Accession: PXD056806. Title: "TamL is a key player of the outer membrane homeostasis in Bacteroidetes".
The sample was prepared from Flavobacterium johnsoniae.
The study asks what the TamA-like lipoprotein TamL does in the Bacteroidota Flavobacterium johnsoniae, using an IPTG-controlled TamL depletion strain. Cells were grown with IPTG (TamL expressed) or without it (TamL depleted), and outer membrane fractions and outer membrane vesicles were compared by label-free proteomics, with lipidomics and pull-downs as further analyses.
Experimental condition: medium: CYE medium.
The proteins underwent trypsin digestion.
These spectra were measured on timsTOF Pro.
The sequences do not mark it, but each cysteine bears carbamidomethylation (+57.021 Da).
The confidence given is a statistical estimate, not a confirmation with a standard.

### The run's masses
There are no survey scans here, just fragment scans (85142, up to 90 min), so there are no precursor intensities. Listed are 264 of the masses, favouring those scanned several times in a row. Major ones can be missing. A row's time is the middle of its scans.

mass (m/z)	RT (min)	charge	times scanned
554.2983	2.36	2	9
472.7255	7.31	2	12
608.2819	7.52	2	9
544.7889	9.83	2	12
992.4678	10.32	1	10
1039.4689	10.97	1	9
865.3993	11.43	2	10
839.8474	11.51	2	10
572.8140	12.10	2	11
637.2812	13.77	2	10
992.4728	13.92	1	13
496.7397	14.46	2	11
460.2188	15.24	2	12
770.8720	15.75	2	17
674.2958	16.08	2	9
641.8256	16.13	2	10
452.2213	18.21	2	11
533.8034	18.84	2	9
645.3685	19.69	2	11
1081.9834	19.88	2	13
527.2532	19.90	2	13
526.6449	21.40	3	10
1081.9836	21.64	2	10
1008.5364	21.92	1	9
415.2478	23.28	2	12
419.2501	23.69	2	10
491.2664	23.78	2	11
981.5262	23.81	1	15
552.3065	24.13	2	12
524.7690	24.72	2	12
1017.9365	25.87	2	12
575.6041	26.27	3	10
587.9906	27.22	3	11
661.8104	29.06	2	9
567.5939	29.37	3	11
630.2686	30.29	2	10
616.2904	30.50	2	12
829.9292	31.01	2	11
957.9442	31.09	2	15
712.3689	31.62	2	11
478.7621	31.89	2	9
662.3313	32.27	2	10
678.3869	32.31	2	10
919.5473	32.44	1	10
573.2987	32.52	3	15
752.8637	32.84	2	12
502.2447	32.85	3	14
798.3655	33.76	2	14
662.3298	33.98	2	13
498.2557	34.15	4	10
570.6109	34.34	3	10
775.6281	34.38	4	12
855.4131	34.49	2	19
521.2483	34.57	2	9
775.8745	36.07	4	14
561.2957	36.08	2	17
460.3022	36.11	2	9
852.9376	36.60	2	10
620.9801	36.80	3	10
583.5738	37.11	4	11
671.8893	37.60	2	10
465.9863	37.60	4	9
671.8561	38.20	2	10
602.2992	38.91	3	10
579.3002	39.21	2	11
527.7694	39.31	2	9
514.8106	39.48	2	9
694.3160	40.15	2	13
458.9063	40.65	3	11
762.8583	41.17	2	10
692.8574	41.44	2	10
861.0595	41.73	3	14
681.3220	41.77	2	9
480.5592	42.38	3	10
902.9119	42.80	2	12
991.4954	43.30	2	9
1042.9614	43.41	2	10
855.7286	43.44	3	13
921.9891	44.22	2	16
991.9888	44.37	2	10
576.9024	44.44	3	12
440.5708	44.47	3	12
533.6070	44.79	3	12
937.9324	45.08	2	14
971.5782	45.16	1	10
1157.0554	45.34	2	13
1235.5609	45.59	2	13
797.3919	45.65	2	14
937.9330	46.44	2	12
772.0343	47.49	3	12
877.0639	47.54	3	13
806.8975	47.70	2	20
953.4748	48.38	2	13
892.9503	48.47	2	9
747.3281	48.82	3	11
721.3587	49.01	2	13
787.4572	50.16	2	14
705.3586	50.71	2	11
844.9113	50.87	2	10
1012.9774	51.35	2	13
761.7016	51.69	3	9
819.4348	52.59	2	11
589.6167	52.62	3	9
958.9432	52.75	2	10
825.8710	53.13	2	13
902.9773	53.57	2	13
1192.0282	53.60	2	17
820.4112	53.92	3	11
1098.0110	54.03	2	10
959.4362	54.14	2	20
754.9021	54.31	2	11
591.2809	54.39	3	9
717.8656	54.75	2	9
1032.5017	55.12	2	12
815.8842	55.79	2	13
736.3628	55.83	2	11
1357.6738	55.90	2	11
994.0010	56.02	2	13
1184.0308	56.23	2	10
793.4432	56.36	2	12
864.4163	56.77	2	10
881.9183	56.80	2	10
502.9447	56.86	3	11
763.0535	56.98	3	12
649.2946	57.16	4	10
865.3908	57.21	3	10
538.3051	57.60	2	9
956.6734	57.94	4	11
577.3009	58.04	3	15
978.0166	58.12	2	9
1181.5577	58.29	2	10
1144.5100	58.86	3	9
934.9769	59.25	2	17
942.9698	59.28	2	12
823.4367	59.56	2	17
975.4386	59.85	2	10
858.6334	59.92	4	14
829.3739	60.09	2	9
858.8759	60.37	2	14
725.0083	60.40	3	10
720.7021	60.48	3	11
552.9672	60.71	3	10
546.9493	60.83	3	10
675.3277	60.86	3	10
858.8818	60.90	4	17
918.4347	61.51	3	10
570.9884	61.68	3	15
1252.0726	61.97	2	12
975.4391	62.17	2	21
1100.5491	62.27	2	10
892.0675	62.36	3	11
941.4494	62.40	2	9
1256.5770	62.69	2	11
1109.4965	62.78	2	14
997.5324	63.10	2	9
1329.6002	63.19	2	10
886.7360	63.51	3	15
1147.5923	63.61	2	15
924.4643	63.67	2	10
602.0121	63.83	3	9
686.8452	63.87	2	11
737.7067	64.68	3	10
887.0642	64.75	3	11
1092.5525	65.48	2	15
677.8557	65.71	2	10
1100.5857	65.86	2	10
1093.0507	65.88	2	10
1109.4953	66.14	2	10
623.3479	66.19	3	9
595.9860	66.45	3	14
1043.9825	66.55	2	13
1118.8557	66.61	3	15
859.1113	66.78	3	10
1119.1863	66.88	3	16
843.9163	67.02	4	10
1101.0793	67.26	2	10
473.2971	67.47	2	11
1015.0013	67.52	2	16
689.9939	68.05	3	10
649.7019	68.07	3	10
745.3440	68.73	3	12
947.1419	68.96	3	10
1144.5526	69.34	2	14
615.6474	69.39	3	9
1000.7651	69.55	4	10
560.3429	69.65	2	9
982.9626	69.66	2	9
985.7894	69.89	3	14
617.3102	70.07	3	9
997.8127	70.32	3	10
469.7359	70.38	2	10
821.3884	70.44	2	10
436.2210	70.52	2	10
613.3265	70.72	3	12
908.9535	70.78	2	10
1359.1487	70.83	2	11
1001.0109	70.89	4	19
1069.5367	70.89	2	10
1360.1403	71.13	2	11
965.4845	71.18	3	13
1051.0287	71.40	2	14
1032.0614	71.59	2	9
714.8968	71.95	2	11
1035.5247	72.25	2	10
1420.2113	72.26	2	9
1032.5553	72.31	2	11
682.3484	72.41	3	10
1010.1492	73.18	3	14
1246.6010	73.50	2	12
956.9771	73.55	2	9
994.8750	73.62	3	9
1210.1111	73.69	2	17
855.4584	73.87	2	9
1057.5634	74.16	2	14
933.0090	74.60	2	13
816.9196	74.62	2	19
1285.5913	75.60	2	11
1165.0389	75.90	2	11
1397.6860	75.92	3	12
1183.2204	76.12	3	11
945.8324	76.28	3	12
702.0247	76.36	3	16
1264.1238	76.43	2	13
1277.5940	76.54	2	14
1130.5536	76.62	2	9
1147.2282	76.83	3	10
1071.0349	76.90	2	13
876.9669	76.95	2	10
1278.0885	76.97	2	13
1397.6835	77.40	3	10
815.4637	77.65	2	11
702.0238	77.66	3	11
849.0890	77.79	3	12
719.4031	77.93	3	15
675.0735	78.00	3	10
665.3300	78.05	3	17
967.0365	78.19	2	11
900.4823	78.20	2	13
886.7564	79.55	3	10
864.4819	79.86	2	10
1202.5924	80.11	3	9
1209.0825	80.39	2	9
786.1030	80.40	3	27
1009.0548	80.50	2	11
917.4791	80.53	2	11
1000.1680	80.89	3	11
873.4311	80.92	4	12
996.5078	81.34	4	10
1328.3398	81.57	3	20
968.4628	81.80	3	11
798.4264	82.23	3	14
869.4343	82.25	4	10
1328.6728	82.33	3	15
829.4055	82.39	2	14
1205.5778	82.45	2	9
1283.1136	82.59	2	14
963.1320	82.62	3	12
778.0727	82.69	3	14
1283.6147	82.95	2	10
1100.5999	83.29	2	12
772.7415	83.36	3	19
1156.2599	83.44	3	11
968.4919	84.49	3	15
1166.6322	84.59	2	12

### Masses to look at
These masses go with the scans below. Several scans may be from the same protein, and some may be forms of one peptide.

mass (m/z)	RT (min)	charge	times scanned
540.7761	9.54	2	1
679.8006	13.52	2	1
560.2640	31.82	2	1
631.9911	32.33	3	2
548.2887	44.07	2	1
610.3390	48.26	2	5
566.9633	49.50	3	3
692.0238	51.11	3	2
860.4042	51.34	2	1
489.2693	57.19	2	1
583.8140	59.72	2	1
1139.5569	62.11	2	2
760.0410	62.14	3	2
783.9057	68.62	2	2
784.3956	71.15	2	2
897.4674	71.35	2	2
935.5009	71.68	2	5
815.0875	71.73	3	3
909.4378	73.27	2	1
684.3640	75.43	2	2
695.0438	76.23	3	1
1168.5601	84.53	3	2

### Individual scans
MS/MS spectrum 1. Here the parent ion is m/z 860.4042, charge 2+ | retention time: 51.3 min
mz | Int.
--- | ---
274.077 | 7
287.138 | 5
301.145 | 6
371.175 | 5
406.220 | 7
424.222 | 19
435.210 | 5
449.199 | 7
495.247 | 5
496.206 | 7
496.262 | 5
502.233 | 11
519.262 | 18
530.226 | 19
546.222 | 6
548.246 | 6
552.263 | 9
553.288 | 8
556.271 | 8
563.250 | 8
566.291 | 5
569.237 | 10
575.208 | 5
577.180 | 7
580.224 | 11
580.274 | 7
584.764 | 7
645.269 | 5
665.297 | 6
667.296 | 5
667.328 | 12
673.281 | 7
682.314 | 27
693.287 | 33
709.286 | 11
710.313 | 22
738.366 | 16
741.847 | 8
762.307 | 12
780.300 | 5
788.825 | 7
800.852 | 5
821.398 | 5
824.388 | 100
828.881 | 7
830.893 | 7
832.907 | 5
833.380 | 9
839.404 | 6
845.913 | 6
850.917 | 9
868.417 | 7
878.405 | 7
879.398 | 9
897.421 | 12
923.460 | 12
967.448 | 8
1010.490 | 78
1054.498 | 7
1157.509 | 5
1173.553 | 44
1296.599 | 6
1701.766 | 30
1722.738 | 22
Annotation: {"y3": 424.222, "y8": 824.388, "y9": 923.460, "y10": 1010.490, "y11": 1173.553, "b6": 710.313, "b10": 1054.498, "b13": 1296.599, "b5-NH3": 530.226, "b6-NH3": 693.287, "b8-H2O": 878.405, "b8-NH3": 879.398}
Top candidate: IGDFNYSVSANGAYNK (prob. 0.90)
From: SusC-like TonB-dependent receptor (Fjoh_0782, A5FLW0)

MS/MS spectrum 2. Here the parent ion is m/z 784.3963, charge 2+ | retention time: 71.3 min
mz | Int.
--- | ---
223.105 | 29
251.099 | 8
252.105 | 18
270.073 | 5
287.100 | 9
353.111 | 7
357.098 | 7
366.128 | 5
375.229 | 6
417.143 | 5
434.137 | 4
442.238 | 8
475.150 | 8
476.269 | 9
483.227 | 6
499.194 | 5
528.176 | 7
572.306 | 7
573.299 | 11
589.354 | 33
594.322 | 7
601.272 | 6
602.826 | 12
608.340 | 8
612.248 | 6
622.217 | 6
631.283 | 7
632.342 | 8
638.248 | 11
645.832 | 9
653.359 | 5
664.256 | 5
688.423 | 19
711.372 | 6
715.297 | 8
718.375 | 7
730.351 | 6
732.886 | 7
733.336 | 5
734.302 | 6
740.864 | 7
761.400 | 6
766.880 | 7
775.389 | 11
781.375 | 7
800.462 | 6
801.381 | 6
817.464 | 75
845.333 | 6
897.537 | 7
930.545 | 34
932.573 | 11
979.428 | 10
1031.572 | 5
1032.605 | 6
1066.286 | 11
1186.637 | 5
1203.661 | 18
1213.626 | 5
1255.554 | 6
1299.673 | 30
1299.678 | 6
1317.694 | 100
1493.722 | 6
Annotation: {"y3": 375.229, "y4": 476.269, "y5": 589.354, "y6": 688.423, "y7": 817.464, "y8": 930.545, "y11": 1203.661, "y12": 1317.694, "b2": 251.099, "b6": 638.248, "b9": 979.428, "y11-NH3": 1186.637, "y12-H2O": 1299.678, "b7-NH3": 734.302, "a2": 223.105, "precursor-H2O^2": 775.389, "NN(deam)G internal": 287.100}
Top candidate: SYNN(deam)GTIEVLTDLK (prob. 0.70) / SYN(deam)NGTIEVLTDLK (prob. 0.25)
The fragments leave the site open.
From: Aminopeptidase (Fjoh_4511, A5FBB6)

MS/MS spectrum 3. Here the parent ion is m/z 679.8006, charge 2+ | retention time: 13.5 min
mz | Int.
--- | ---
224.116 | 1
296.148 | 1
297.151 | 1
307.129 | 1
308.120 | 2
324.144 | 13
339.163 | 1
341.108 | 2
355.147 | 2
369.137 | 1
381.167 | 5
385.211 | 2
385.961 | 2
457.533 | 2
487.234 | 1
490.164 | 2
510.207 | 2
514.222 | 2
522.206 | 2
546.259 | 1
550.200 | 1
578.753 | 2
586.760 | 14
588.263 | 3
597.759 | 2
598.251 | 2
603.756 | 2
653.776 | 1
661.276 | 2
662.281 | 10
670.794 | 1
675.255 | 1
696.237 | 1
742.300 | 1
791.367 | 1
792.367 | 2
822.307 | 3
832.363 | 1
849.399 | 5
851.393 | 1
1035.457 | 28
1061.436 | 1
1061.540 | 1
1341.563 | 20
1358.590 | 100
Annotation: {"y7": 792.367, "y8": 849.399, "y10": 1035.457, "y11^2": 586.760, "b2": 324.144, "b3": 381.167, "b4": 510.207, "y4-NH3": 487.234, "y8-NH3": 832.363, "a2": 296.148, "precursor-H2O^2": 670.794, "precursor": 1358.590}
Top candidate: WHGEGSSNTMPR (prob. 0.90)
From: SusC-like TonB-dependent receptor (Fjoh_0782, A5FLW0)

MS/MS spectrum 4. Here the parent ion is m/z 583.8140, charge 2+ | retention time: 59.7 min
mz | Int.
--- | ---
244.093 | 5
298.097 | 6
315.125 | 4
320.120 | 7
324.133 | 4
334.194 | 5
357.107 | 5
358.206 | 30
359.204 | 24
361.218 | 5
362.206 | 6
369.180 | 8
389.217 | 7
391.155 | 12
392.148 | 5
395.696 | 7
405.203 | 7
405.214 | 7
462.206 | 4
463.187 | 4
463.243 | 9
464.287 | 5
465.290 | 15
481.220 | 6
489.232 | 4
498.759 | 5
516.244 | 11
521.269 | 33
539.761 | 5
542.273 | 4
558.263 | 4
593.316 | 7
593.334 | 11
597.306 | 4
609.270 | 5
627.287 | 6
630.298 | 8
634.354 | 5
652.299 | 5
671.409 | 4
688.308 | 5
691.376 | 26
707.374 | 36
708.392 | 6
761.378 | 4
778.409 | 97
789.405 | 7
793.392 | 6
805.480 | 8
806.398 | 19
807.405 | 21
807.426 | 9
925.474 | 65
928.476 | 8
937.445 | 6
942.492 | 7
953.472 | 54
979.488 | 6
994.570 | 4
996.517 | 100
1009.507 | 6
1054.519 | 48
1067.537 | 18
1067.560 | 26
Annotation: {"y4": 464.287, "y5": 593.334, "y6": 707.374, "y7": 778.409, "y8": 925.474, "y8^2": 463.243, "y9": 996.517, "y9^2": 498.759, "y10": 1067.560, "b4": 389.217, "y7-NH3": 761.378, "y9-NH3": 979.488, "NE internal": 244.093}
Top candidate: VAAFANEFIGK (prob. 0.50) / VAAFANEFLGK (prob. 0.50)
Leucine and isoleucine cannot be told apart here.
From: Aminopeptidase (Fjoh_4511, A5FBB6)
Likely interfering peptide: ITFDGLYPNK, 2+, precursor 584.31. Ions: y3 358.206, b3 362.206, y4 521.269, y5 634.354, y6 691.376, y8 953.472, y9 1054.519

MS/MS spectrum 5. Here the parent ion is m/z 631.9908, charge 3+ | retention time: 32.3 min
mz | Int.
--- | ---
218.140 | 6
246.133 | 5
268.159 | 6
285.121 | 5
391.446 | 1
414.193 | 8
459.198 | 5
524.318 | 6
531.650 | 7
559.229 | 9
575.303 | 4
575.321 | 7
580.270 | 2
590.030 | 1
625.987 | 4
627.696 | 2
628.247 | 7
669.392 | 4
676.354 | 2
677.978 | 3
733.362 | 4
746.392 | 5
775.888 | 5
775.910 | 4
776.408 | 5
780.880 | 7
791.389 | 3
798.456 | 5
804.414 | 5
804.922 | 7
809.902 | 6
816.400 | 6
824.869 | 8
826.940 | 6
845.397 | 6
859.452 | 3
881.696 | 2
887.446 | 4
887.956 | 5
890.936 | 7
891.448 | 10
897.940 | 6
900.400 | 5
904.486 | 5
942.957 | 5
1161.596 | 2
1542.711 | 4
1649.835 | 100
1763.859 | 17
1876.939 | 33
Annotation: {"y6": 575.321, "y7": 676.354, "y8": 791.389, "y9": 904.486, "y11": 1161.596, "y16": 1649.835, "y17^2": 890.936, "b7": 733.362, "y9-NH3": 887.446, "y16-H2O^2": 816.400, "y17-NH3": 1763.859, "precursor-H2O^3": 625.987}
Top candidate: IMTNSSVEKIDTTGNGVK (prob. 0.90)
From: Dihydrolipoyl dehydrogenase (SAMN05444388_102205, A0A1M5IQ39)

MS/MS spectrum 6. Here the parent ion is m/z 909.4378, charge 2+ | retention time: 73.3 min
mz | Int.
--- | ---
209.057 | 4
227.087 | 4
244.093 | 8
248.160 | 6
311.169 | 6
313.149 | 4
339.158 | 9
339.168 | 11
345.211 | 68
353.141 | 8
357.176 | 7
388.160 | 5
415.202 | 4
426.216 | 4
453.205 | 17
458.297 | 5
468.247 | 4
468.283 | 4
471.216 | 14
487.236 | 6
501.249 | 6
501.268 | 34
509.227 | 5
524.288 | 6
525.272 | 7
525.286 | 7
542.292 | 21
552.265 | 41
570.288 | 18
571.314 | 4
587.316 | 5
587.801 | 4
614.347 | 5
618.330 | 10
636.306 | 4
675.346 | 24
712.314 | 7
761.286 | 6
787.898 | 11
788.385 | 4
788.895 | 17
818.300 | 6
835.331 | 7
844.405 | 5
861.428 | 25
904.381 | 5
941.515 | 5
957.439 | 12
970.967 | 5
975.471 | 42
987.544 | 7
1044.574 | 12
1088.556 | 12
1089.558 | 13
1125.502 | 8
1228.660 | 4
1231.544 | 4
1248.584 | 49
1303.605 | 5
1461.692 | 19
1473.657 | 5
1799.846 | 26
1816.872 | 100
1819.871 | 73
Annotation: {"y2": 248.160, "y3": 345.211, "y4": 458.297, "y5": 618.330, "y6": 675.346, "y7": 861.428, "y8": 975.471, "y9": 1088.556, "y10": 1248.584, "y13": 1461.692, "y14^2": 787.898, "b2": 244.093, "b3": 357.176, "b5": 471.216, "b6": 570.288, "b9": 957.439, "b13": 1473.657, "y7-NH3": 844.405, "y10-NH3": 1231.544, "b3-H2O": 339.168, "b5-H2O": 453.205, "b7-H2O": 712.314, "b10-H2O": 1125.502, "a6": 542.292, "VCLN internal": 487.236, "y9+i": 1089.558}
Top candidate: ENLGGVCLNWGCIPTK (prob. 0.99)
From: Dihydrolipoyl dehydrogenase (SAMN05444388_102205, A0A1M5IQ39)

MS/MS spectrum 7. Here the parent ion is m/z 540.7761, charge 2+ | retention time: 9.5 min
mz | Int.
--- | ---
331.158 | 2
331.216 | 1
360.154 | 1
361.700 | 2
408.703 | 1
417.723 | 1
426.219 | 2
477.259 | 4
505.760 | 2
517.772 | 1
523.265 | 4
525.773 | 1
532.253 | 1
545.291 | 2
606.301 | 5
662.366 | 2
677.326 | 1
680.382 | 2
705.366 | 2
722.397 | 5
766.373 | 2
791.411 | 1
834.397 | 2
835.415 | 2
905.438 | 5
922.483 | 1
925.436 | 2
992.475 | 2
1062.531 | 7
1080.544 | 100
Annotation: {"y2": 331.216, "y5": 722.397, "y5^2": 361.700, "y6^2": 426.219, "y7": 922.483, "y3-NH3": 477.259, "y4-NH3": 606.301, "y5-NH3": 705.366, "y6-NH3": 834.397, "y7-NH3": 905.438, "y8-NH3": 992.475, "precursor-NH3^2": 532.253, "precursor": 1080.544}
Top candidate: ASAEVEYRR (prob. 0.99)
From: Aminopeptidase (Fjoh_4511, A5FBB6)

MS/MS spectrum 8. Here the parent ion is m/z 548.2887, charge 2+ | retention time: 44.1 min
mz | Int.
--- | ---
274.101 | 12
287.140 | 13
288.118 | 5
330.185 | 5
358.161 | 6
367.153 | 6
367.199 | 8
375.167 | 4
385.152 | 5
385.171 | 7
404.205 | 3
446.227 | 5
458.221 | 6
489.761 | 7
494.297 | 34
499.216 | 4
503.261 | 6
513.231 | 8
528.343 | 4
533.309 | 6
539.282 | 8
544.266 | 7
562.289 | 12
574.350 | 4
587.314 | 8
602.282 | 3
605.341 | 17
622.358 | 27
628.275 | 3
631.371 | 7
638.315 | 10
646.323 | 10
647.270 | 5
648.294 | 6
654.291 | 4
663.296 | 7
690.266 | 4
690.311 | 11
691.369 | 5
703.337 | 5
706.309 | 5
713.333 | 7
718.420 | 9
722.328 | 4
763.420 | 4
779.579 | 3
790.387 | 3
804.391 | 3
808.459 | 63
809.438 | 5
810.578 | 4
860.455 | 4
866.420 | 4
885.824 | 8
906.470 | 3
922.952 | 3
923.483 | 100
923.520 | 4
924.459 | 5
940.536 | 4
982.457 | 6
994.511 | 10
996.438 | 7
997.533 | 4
Annotation: {"y4": 494.297, "y5": 622.358, "y7": 808.459, "y8": 923.483, "y9": 994.511, "b3": 288.118, "b6": 602.282, "y5-NH3": 605.341, "y8-NH3": 906.470, "precursor-H2O^2": 539.282, "ADS internal": 274.101}
Top candidate: TADSVQFSIK (prob. 0.99)
From: Aminopeptidase (Fjoh_4511, A5FBB6)

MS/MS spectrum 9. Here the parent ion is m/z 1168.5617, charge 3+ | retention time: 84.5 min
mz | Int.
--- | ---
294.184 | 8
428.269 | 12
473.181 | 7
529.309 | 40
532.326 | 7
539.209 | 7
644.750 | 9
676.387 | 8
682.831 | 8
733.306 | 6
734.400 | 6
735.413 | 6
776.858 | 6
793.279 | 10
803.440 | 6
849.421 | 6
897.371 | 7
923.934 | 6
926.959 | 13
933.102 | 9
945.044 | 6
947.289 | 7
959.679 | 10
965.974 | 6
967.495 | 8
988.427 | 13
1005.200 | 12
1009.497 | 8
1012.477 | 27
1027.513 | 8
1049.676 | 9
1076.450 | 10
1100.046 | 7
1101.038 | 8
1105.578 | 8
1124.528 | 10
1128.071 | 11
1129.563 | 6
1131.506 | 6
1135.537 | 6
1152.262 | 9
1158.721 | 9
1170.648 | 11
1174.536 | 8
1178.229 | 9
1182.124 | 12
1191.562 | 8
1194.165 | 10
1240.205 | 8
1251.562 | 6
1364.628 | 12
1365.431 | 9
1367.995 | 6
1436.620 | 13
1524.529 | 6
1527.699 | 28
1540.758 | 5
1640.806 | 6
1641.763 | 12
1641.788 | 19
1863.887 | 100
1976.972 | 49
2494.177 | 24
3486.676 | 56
Annotation: {"y4": 428.269, "y5": 529.309, "y6": 676.387, "y10": 1174.536, "y13^2": 776.858, "y16": 1863.887, "y17": 1976.972, "b4": 473.181, "b6": 733.306, "b10": 1251.562, "b11": 1364.628, "b12": 1527.699, "b13": 1640.806, "y16-NH3^2": 923.934}
Top candidate: DLEDPYYNQILYIPTLTYNYYDGFTPGVR (prob. 0.90)
From: Aminopeptidase (Fjoh_4511, A5FBB6)

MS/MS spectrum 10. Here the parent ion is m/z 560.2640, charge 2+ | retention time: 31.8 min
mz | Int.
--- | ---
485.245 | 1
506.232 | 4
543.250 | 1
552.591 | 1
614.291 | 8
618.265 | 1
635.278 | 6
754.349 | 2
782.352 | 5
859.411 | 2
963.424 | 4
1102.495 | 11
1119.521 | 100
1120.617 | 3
Annotation: {"y3": 485.245, "y4": 614.291, "y7": 963.424, "b4": 506.232, "b5": 635.278, "b6": 782.352, "a6": 754.349, "precursor": 1119.521}
Top candidate: RFSDEFYR (prob. 0.99)
From: Aminopeptidase (Fjoh_4511, A5FBB6)

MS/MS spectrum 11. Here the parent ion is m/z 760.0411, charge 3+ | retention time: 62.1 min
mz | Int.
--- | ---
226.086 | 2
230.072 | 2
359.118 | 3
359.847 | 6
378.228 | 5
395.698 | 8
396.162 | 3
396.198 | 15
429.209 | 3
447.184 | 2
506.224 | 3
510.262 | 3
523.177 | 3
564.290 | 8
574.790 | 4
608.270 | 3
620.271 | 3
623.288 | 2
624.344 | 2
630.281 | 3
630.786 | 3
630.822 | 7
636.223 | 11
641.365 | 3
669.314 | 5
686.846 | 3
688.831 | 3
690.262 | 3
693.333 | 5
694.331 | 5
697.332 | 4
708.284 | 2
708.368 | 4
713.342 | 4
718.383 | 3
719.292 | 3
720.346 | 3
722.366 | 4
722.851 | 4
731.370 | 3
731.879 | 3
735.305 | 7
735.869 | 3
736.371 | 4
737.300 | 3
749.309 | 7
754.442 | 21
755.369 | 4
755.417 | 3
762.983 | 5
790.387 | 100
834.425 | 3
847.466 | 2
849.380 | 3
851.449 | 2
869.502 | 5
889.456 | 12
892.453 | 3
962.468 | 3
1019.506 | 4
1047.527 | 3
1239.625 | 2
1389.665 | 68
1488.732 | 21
Annotation: {"y4": 564.290, "y5": 693.333, "y6": 790.387, "y6^2": 395.698, "y7": 889.456, "b4": 429.209, "b6": 641.365, "b7": 754.442, "b11^2": 630.822, "b12": 1389.665, "b13": 1488.732, "b6-NH3": 624.344, "b8-NH3": 851.449, "b13-H2O^2": 735.869, "b13-NH3^2": 736.371, "DNE internal": 359.118, "INYD internal": 506.224}
Top candidate: NADKLVINYDNEVPEFNQR (prob. 0.90)
From: Aminopeptidase (Fjoh_4511, A5FBB6)

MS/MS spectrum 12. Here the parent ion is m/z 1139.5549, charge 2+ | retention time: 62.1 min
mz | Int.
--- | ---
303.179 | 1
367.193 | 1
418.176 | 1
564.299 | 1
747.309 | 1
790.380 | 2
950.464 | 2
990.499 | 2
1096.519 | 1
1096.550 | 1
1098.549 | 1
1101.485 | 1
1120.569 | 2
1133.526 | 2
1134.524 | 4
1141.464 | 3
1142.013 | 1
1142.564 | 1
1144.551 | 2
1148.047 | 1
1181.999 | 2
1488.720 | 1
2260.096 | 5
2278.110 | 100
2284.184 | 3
Same neutral mass as scan 11, in a different charge state and at about the same time. The peaks in common include scan 11's b13, y4 and y6.
Annotation: {"y2": 303.179, "y4": 564.299, "y6": 790.380, "b13": 1488.720, "precursor": 2278.110}
Top candidate: NADKLVINYDNEVPEFNQR (prob. 0.60)
From: Aminopeptidase (Fjoh_4511, A5FBB6), if the peptide is right

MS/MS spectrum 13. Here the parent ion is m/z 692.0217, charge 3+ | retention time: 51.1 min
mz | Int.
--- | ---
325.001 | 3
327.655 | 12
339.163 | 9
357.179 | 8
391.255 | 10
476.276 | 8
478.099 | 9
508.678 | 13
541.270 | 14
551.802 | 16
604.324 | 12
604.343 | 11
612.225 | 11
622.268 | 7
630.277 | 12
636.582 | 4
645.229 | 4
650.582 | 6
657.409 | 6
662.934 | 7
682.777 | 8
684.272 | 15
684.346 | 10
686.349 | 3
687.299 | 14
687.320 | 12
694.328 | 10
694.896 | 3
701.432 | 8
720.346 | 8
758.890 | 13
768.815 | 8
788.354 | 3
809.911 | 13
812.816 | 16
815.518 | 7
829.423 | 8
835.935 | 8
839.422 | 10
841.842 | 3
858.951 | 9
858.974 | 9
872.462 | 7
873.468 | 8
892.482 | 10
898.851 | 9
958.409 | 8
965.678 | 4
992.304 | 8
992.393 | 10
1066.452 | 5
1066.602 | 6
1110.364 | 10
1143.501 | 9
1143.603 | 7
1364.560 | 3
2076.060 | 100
Annotation: {"y7": 701.432, "y10": 1066.602, "y14^2": 758.890, "y16^2": 858.951, "b15^2": 835.935, "y12-NH3^2": 604.324, "b5-NH3": 541.270, "b11-NH3^2": 622.268, "precursor-NH3^3": 686.349}
Top candidate: DNKVTEYSADHIIIATGAR (prob. 0.90)
From: Dihydrolipoyl dehydrogenase (SAMN05444388_102205, A0A1M5IQ39)

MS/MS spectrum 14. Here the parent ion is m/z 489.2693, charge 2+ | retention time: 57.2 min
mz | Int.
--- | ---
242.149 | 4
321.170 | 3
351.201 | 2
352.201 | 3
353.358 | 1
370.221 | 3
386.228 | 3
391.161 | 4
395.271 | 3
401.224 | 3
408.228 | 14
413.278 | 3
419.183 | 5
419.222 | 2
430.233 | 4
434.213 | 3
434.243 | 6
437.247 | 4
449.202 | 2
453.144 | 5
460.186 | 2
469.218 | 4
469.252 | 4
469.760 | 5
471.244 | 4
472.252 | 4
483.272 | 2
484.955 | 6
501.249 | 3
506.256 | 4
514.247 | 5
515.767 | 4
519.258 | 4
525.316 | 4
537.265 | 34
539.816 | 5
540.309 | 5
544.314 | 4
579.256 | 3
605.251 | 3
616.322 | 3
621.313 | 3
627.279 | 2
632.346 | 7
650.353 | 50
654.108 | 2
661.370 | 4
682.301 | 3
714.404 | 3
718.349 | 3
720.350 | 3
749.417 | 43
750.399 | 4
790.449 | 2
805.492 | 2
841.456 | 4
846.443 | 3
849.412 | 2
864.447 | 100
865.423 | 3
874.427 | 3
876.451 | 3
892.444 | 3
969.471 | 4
Annotation: {"y3": 351.201, "y4": 408.228, "y5": 537.265, "y6": 650.353, "y7": 749.417, "y8": 864.447, "y5-H2O": 519.258, "y6-H2O": 632.346, "y8-H2O": 846.443, "EGFG internal": 391.161}
Top candidate: IDVIEGFGK (prob. 0.99)
From: Dihydrolipoyl dehydrogenase (SAMN05444388_102205, A0A1M5IQ39)

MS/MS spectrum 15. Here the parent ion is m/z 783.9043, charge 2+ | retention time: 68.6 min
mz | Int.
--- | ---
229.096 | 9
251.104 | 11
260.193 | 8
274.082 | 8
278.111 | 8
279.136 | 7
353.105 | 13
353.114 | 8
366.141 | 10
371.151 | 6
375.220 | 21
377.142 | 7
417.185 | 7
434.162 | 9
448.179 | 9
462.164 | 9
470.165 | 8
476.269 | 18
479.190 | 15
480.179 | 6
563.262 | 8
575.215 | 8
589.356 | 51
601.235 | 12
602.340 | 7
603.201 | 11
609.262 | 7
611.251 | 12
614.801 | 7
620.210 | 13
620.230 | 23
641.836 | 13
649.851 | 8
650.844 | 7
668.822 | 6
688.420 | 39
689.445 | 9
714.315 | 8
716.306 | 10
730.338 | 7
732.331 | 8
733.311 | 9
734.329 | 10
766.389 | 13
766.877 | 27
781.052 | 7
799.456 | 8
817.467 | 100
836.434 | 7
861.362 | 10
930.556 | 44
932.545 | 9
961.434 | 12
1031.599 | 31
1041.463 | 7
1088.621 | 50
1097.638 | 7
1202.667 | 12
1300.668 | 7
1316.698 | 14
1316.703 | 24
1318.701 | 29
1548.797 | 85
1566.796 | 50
Annotation: {"y2": 260.193, "y3": 375.220, "y4": 476.269, "y5": 589.356, "y6": 688.420, "y7": 817.467, "y8": 930.556, "y9": 1031.599, "y10": 1088.621, "y11": 1202.667, "y12": 1316.703, "b2": 251.104, "b4": 479.190, "y7-H2O": 799.456, "y12-H2O^2": 649.851, "b4-NH3": 462.164, "b6-NH3": 620.230, "b7-H2O": 732.331, "b7-NH3": 733.311, "b8-H2O": 861.362, "b9-NH3": 961.434, "precursor": 1566.796, "NN internal": 229.096}
Top candidate: SYNNGTIEVLTDLK (prob. 0.99)
From: Aminopeptidase (Fjoh_4511, A5FBB6)

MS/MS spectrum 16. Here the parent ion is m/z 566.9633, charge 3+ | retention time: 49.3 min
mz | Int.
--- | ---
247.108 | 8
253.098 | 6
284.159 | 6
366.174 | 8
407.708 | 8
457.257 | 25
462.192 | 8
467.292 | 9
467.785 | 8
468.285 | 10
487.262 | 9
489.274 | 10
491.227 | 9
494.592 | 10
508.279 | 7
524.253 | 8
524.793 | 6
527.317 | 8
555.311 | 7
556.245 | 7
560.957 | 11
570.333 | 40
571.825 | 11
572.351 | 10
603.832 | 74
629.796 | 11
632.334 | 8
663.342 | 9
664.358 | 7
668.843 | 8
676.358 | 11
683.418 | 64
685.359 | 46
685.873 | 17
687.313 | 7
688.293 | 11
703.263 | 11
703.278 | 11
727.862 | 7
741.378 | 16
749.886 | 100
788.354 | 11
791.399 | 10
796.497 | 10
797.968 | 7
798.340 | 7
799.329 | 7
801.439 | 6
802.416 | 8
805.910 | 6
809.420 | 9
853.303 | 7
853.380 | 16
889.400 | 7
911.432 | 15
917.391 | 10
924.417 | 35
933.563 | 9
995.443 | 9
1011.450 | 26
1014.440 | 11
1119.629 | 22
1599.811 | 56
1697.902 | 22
Annotation: {"y5": 457.257, "y6": 570.333, "y7": 683.418, "y8": 796.497, "y9": 933.563, "y9^2": 467.292, "y10^2": 524.793, "y11": 1119.629, "y12^2": 603.832, "y13^2": 685.359, "y14^2": 749.886, "y15": 1599.811, "y13-H2O^2": 676.358, "y14-NH3^2": 741.378, "y15-H2O^2": 791.399, "precursor-H2O^3": 560.957, "DHI internal": 366.174}
Top candidate: VTEYSADHIIIAT(-h2o)GAR (prob. 0.85)
From: Dihydrolipoyl dehydrogenase (SAMN05444388_102205, A0A1M5IQ39)

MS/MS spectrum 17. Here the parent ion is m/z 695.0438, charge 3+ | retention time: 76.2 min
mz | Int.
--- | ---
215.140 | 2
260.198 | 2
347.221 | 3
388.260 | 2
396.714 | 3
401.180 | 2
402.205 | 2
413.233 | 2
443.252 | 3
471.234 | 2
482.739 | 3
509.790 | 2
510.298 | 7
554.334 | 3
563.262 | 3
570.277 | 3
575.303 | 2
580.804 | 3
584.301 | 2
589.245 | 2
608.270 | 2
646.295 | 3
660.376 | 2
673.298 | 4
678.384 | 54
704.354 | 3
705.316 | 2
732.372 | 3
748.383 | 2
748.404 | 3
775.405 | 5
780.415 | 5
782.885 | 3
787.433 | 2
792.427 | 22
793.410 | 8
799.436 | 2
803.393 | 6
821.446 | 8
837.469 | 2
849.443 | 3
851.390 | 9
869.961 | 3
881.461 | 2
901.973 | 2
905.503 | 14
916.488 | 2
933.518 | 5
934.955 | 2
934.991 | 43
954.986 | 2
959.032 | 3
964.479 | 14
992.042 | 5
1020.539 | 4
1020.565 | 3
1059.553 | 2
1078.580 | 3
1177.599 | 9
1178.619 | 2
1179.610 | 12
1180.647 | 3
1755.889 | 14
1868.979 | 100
Annotation: {"y2": 260.198, "y4": 510.298, "y6": 678.384, "y7": 792.427, "y7^2": 396.714, "y8": 905.503, "y9": 1020.539, "y10^2": 584.301, "y15": 1755.889, "y16": 1868.979, "y16^2": 934.991, "b2": 215.140, "b4": 443.252, "b10": 1178.619, "y6-H2O": 660.376, "y7-NH3": 775.405, "y10-H2O^2": 575.303, "y13-NH3^2": 748.383, "b10-H2O^2": 580.804, "PFTFD internal": 608.270}
Top candidate: TILDKPFTFDINPAYSLK (prob. 0.99)
From: Aminopeptidase (Fjoh_4511, A5FBB6)

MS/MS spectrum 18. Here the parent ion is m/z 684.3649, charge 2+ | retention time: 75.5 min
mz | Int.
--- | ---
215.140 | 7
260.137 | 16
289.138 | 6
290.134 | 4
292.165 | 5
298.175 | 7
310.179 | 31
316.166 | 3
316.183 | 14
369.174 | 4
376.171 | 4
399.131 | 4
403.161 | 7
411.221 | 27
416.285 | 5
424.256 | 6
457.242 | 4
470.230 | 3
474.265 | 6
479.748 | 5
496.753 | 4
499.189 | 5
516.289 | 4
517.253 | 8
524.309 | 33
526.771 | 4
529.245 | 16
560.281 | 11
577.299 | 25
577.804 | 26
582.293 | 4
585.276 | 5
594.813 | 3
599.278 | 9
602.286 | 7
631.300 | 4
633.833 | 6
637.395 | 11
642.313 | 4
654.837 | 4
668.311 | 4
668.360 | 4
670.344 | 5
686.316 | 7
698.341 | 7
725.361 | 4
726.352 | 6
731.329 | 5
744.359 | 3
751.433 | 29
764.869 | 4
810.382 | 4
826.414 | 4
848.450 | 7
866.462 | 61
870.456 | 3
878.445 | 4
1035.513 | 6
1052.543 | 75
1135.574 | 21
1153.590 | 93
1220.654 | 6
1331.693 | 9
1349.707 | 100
Annotation: {"y2": 310.179, "y3": 411.221, "y4": 524.309, "y5": 637.395, "y6": 751.433, "y7": 866.462, "y8": 1052.543, "y8^2": 526.771, "y9": 1153.590, "y9^2": 577.299, "y10^2": 633.833, "b2": 215.140, "b3": 316.183, "b6": 731.329, "y2-H2O": 292.165, "y7-H2O": 848.450, "y8-NH3": 1035.513, "y9-H2O": 1135.574, "b3-H2O": 298.175, "b5-H2O": 599.278, "b7-H2O": 826.414, "TWD internal": 403.161, "y9^2+i": 577.804}
Top candidate: TLTWDNLLTYK (prob. 0.99)
From: SusC-like TonB-dependent receptor (Fjoh_0782, A5FLW0)

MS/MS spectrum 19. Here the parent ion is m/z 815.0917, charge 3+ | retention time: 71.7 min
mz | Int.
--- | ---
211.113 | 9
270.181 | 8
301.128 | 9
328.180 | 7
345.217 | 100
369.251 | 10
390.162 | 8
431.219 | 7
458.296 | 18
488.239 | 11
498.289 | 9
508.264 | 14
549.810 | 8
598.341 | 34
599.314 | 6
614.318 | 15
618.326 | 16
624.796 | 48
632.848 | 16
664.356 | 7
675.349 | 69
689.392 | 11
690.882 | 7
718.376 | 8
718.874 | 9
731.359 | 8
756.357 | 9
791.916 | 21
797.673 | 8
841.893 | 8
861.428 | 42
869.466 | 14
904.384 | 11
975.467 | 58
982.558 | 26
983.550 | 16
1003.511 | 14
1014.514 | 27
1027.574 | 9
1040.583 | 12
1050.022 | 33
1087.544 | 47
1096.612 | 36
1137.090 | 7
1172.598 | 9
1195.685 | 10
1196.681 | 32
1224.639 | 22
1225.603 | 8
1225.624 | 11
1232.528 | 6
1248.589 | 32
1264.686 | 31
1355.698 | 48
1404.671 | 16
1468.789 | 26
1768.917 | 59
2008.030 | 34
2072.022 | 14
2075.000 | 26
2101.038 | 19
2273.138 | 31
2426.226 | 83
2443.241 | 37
Against scan 6, this peptide measures about 625.39 Da heavier. Shared peaks include scan 6's y3, y4, y5, y6, y7, y8 and y10. Moved by the same mass: scan 6's b2 to 869.466 (b8 here), b3 to 982.558 (b9 here), b5 to 1096.612 (b11 here), b6 to 1195.685 (b12 here).
Annotation: {"y3": 345.217, "y4": 458.296, "y5": 618.326, "y6": 675.349, "y7": 861.428, "y7^2": 431.219, "y8": 975.467, "y8^2": 488.239, "y10": 1248.589, "y10^2": 624.796, "y12": 1404.671, "y13^2": 731.359, "y18": 2075.000, "y19^2": 1087.544, "y20": 2273.138, "y20^2": 1137.090, "y21^2": 1172.598, "b3": 270.181, "b4": 369.251, "b5": 498.289, "b8": 869.466, "b9": 982.558, "b11": 1096.612, "b12": 1195.685, "b12^2": 598.341, "b13": 1355.698, "b14": 1468.789, "b15^2": 791.916, "b16": 1768.917, "b19^2": 1050.022, "precursor": 2443.241, "NW internal": 301.128}
Top candidate: VAVVEKENLGGVCLNWGCIPTK (prob. 0.99)
From: Dihydrolipoyl dehydrogenase (SAMN05444388_102205, A0A1M5IQ39)

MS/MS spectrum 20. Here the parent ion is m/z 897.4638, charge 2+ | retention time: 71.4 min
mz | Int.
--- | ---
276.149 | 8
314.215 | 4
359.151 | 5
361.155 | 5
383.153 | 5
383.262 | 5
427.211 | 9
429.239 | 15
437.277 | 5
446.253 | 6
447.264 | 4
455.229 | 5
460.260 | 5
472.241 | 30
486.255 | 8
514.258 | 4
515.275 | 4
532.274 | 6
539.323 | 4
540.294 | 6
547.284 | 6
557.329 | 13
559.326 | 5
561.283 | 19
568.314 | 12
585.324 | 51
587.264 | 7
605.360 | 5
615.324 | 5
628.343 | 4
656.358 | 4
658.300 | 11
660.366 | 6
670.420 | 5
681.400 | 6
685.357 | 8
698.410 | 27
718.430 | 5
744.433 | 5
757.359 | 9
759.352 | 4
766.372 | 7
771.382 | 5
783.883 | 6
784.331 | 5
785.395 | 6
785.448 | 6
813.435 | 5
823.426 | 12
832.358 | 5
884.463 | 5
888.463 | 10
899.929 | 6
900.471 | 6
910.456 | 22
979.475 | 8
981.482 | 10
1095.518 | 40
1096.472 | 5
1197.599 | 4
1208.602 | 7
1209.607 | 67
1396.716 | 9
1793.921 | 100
Annotation: {"y8": 981.482, "y9": 1095.518, "y10": 1208.602, "b8": 813.435, "b6-H2O": 568.314, "b7-H2O": 681.400, "a8": 785.448, "precursor-H2O^2": 888.463, "precursor": 1793.921}
Top candidate: IALNSSLNYTNNQVSR (prob. 0.60) / LLSDGVIDASYVNGLEK selected as M+1 (prob. 0.15)
Another sequence also explains some of the peaks.
From: Outer membrane protein beta-barrel domain-containing protein (BKM63_10440, A0A1J7BTN3), if the peptide is right

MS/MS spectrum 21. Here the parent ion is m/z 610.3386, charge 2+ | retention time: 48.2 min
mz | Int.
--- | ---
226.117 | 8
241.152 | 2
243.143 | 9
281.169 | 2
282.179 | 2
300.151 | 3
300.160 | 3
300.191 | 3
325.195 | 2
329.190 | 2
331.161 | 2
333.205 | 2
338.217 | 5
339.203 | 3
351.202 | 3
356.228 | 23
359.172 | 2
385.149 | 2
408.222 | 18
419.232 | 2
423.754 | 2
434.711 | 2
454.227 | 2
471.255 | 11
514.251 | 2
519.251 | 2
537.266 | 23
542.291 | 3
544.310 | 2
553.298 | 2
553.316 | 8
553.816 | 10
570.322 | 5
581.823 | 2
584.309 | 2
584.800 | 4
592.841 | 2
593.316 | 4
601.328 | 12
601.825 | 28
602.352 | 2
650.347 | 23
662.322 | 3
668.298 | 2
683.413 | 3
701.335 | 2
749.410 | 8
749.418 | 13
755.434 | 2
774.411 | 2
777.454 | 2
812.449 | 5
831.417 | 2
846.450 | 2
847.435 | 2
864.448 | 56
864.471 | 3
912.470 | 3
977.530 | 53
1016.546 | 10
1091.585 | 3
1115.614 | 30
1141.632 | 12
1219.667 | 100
Against scan 14, the neutral mass is about 242.14 Da heavier. Shared peaks include scan 14's y3, y4, y5, y6, y7 and y8.
Annotation: {"y3": 351.202, "y4": 408.222, "y5": 537.266, "y6": 650.347, "y7": 749.418, "y8": 864.448, "y9": 977.530, "y10^2": 553.316, "b2": 243.143, "b3": 356.228, "b4": 471.255, "b5": 570.322, "b6": 683.413, "b7": 812.449, "b9": 1016.546, "y5-H2O": 519.251, "y10-H2O^2": 544.310, "b2-NH3": 226.117, "b3-H2O": 338.217, "b3-NH3": 339.203, "b4-NH3": 454.227, "b5-NH3": 553.298, "b6-H2O^2": 333.205, "precursor-H2O^2": 601.328, "precursor-NH3^2": 601.825, "precursor": 1219.667, "y10^2+i": 553.816}
Top candidate: NKIDVIEGFGK (prob. 0.99)
From: Dihydrolipoyl dehydrogenase (SAMN05444388_102205, A0A1M5IQ39)

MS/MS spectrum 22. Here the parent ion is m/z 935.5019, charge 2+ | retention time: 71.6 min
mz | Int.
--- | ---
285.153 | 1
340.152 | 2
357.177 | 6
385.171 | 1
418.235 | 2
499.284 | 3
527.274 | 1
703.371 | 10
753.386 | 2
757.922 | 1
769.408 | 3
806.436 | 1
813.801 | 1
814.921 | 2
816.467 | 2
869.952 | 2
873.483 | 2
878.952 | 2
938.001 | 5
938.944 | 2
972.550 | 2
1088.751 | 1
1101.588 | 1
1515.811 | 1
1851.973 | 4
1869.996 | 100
Annotation: {"y3": 418.235, "y6": 703.371, "y7": 816.467, "y8": 873.483, "y9": 972.550, "y10": 1101.588, "y16^2": 878.952, "b3": 357.177, "b5": 527.274, "b7": 769.408, "y16-H2O^2": 869.952, "b3-NH3": 340.152, "a5": 499.284, "precursor": 1869.996, "NIG internal": 285.153}
Top candidate: IENIGLEEVGIAVDRDK (prob. 0.99)
From: Dihydrolipoyl dehydrogenase (SAMN05444388_102205, A0A1M5IQ39)

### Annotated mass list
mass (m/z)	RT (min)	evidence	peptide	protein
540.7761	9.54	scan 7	ASAEVEYRR	Aminopeptidase (A5FBB6)
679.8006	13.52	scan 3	WHGEGSSNTMPR	SusC-like TonB-dependent receptor (A5FLW0)
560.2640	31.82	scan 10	RFSDEFYR	Aminopeptidase (A5FBB6)
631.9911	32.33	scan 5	IMTNSSVEKIDTTGNGVK	Dihydrolipoyl dehydrogenase (A0A1M5IQ39)
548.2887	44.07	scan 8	TADSVQFSIK	Aminopeptidase (A5FBB6)
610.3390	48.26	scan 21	NKIDVIEGFGK	Dihydrolipoyl dehydrogenase (A0A1M5IQ39)
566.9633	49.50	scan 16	VTEYSADHIIIAT(-h2o)GAR	Dihydrolipoyl dehydrogenase (A0A1M5IQ39)
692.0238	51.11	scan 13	DNKVTEYSADHIIIATGAR	Dihydrolipoyl dehydrogenase (A0A1M5IQ39)
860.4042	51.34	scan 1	IGDFNYSVSANGAYNK	SusC-like TonB-dependent receptor (A5FLW0)
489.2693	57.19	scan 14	IDVIEGFGK	Dihydrolipoyl dehydrogenase (A0A1M5IQ39)
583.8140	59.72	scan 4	VAAFANEFIGK (I or L uncertain)	Aminopeptidase (A5FBB6)
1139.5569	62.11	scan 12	NADKLVINYDNEVPEFNQR (uncertain)	Aminopeptidase (A5FBB6), if the peptide is right
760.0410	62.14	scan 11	NADKLVINYDNEVPEFNQR	Aminopeptidase (A5FBB6)
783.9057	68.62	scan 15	SYNNGTIEVLTDLK	Aminopeptidase (A5FBB6)
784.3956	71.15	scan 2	SYNN(deam)GTIEVLTDLK (site uncertain)	Aminopeptidase (A5FBB6)
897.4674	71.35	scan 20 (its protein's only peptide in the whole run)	IALNSSLNYTNNQVSR (uncertain)	Outer membrane protein beta-barrel domain-containing protein (A0A1J7BTN3), if the peptide is right (rests on one peptide)
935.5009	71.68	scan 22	IENIGLEEVGIAVDRDK	Dihydrolipoyl dehydrogenase (A0A1M5IQ39)
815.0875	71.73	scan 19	VAVVEKENLGGVCLNWGCIPTK	Dihydrolipoyl dehydrogenase (A0A1M5IQ39)
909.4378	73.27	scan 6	ENLGGVCLNWGCIPTK	Dihydrolipoyl dehydrogenase (A0A1M5IQ39)
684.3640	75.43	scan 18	TLTWDNLLTYK	SusC-like TonB-dependent receptor (A5FLW0)
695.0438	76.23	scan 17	TILDKPFTFDINPAYSLK	Aminopeptidase (A5FBB6)
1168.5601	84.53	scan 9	DLEDPYYNQILYIPTLTYNYYDGFTPGVR	Aminopeptidase (A5FBB6)

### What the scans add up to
- Scans 1, 3 and 18: 3 peptides of SusC-like TonB-dependent receptor (Fjoh_0782, A5FLW0). These scans cover residues 504-514, 765-780 and 929-940 of its 1043 residues.
- Scans 2, 4, 7, 8, 9, 10, 11, 15 and 17: 8 peptides of Aminopeptidase (Fjoh_4511, A5FBB6). These scans cover residues 50-57, 222-235, 251-261, 480-489, 529-547, 570-598, 603-620 and 741-749 of its 915 residues. Scan 12 may belong here too.
- Scans 5, 6, 13, 14, 16, 19, 21 and 22: 8 peptides of Dihydrolipoyl dehydrogenase (SAMN05444388_102205, A0A1M5IQ39). These scans cover residues 28-49, 103-113, 126-144, 229-246 and 273-289 of its 462 residues.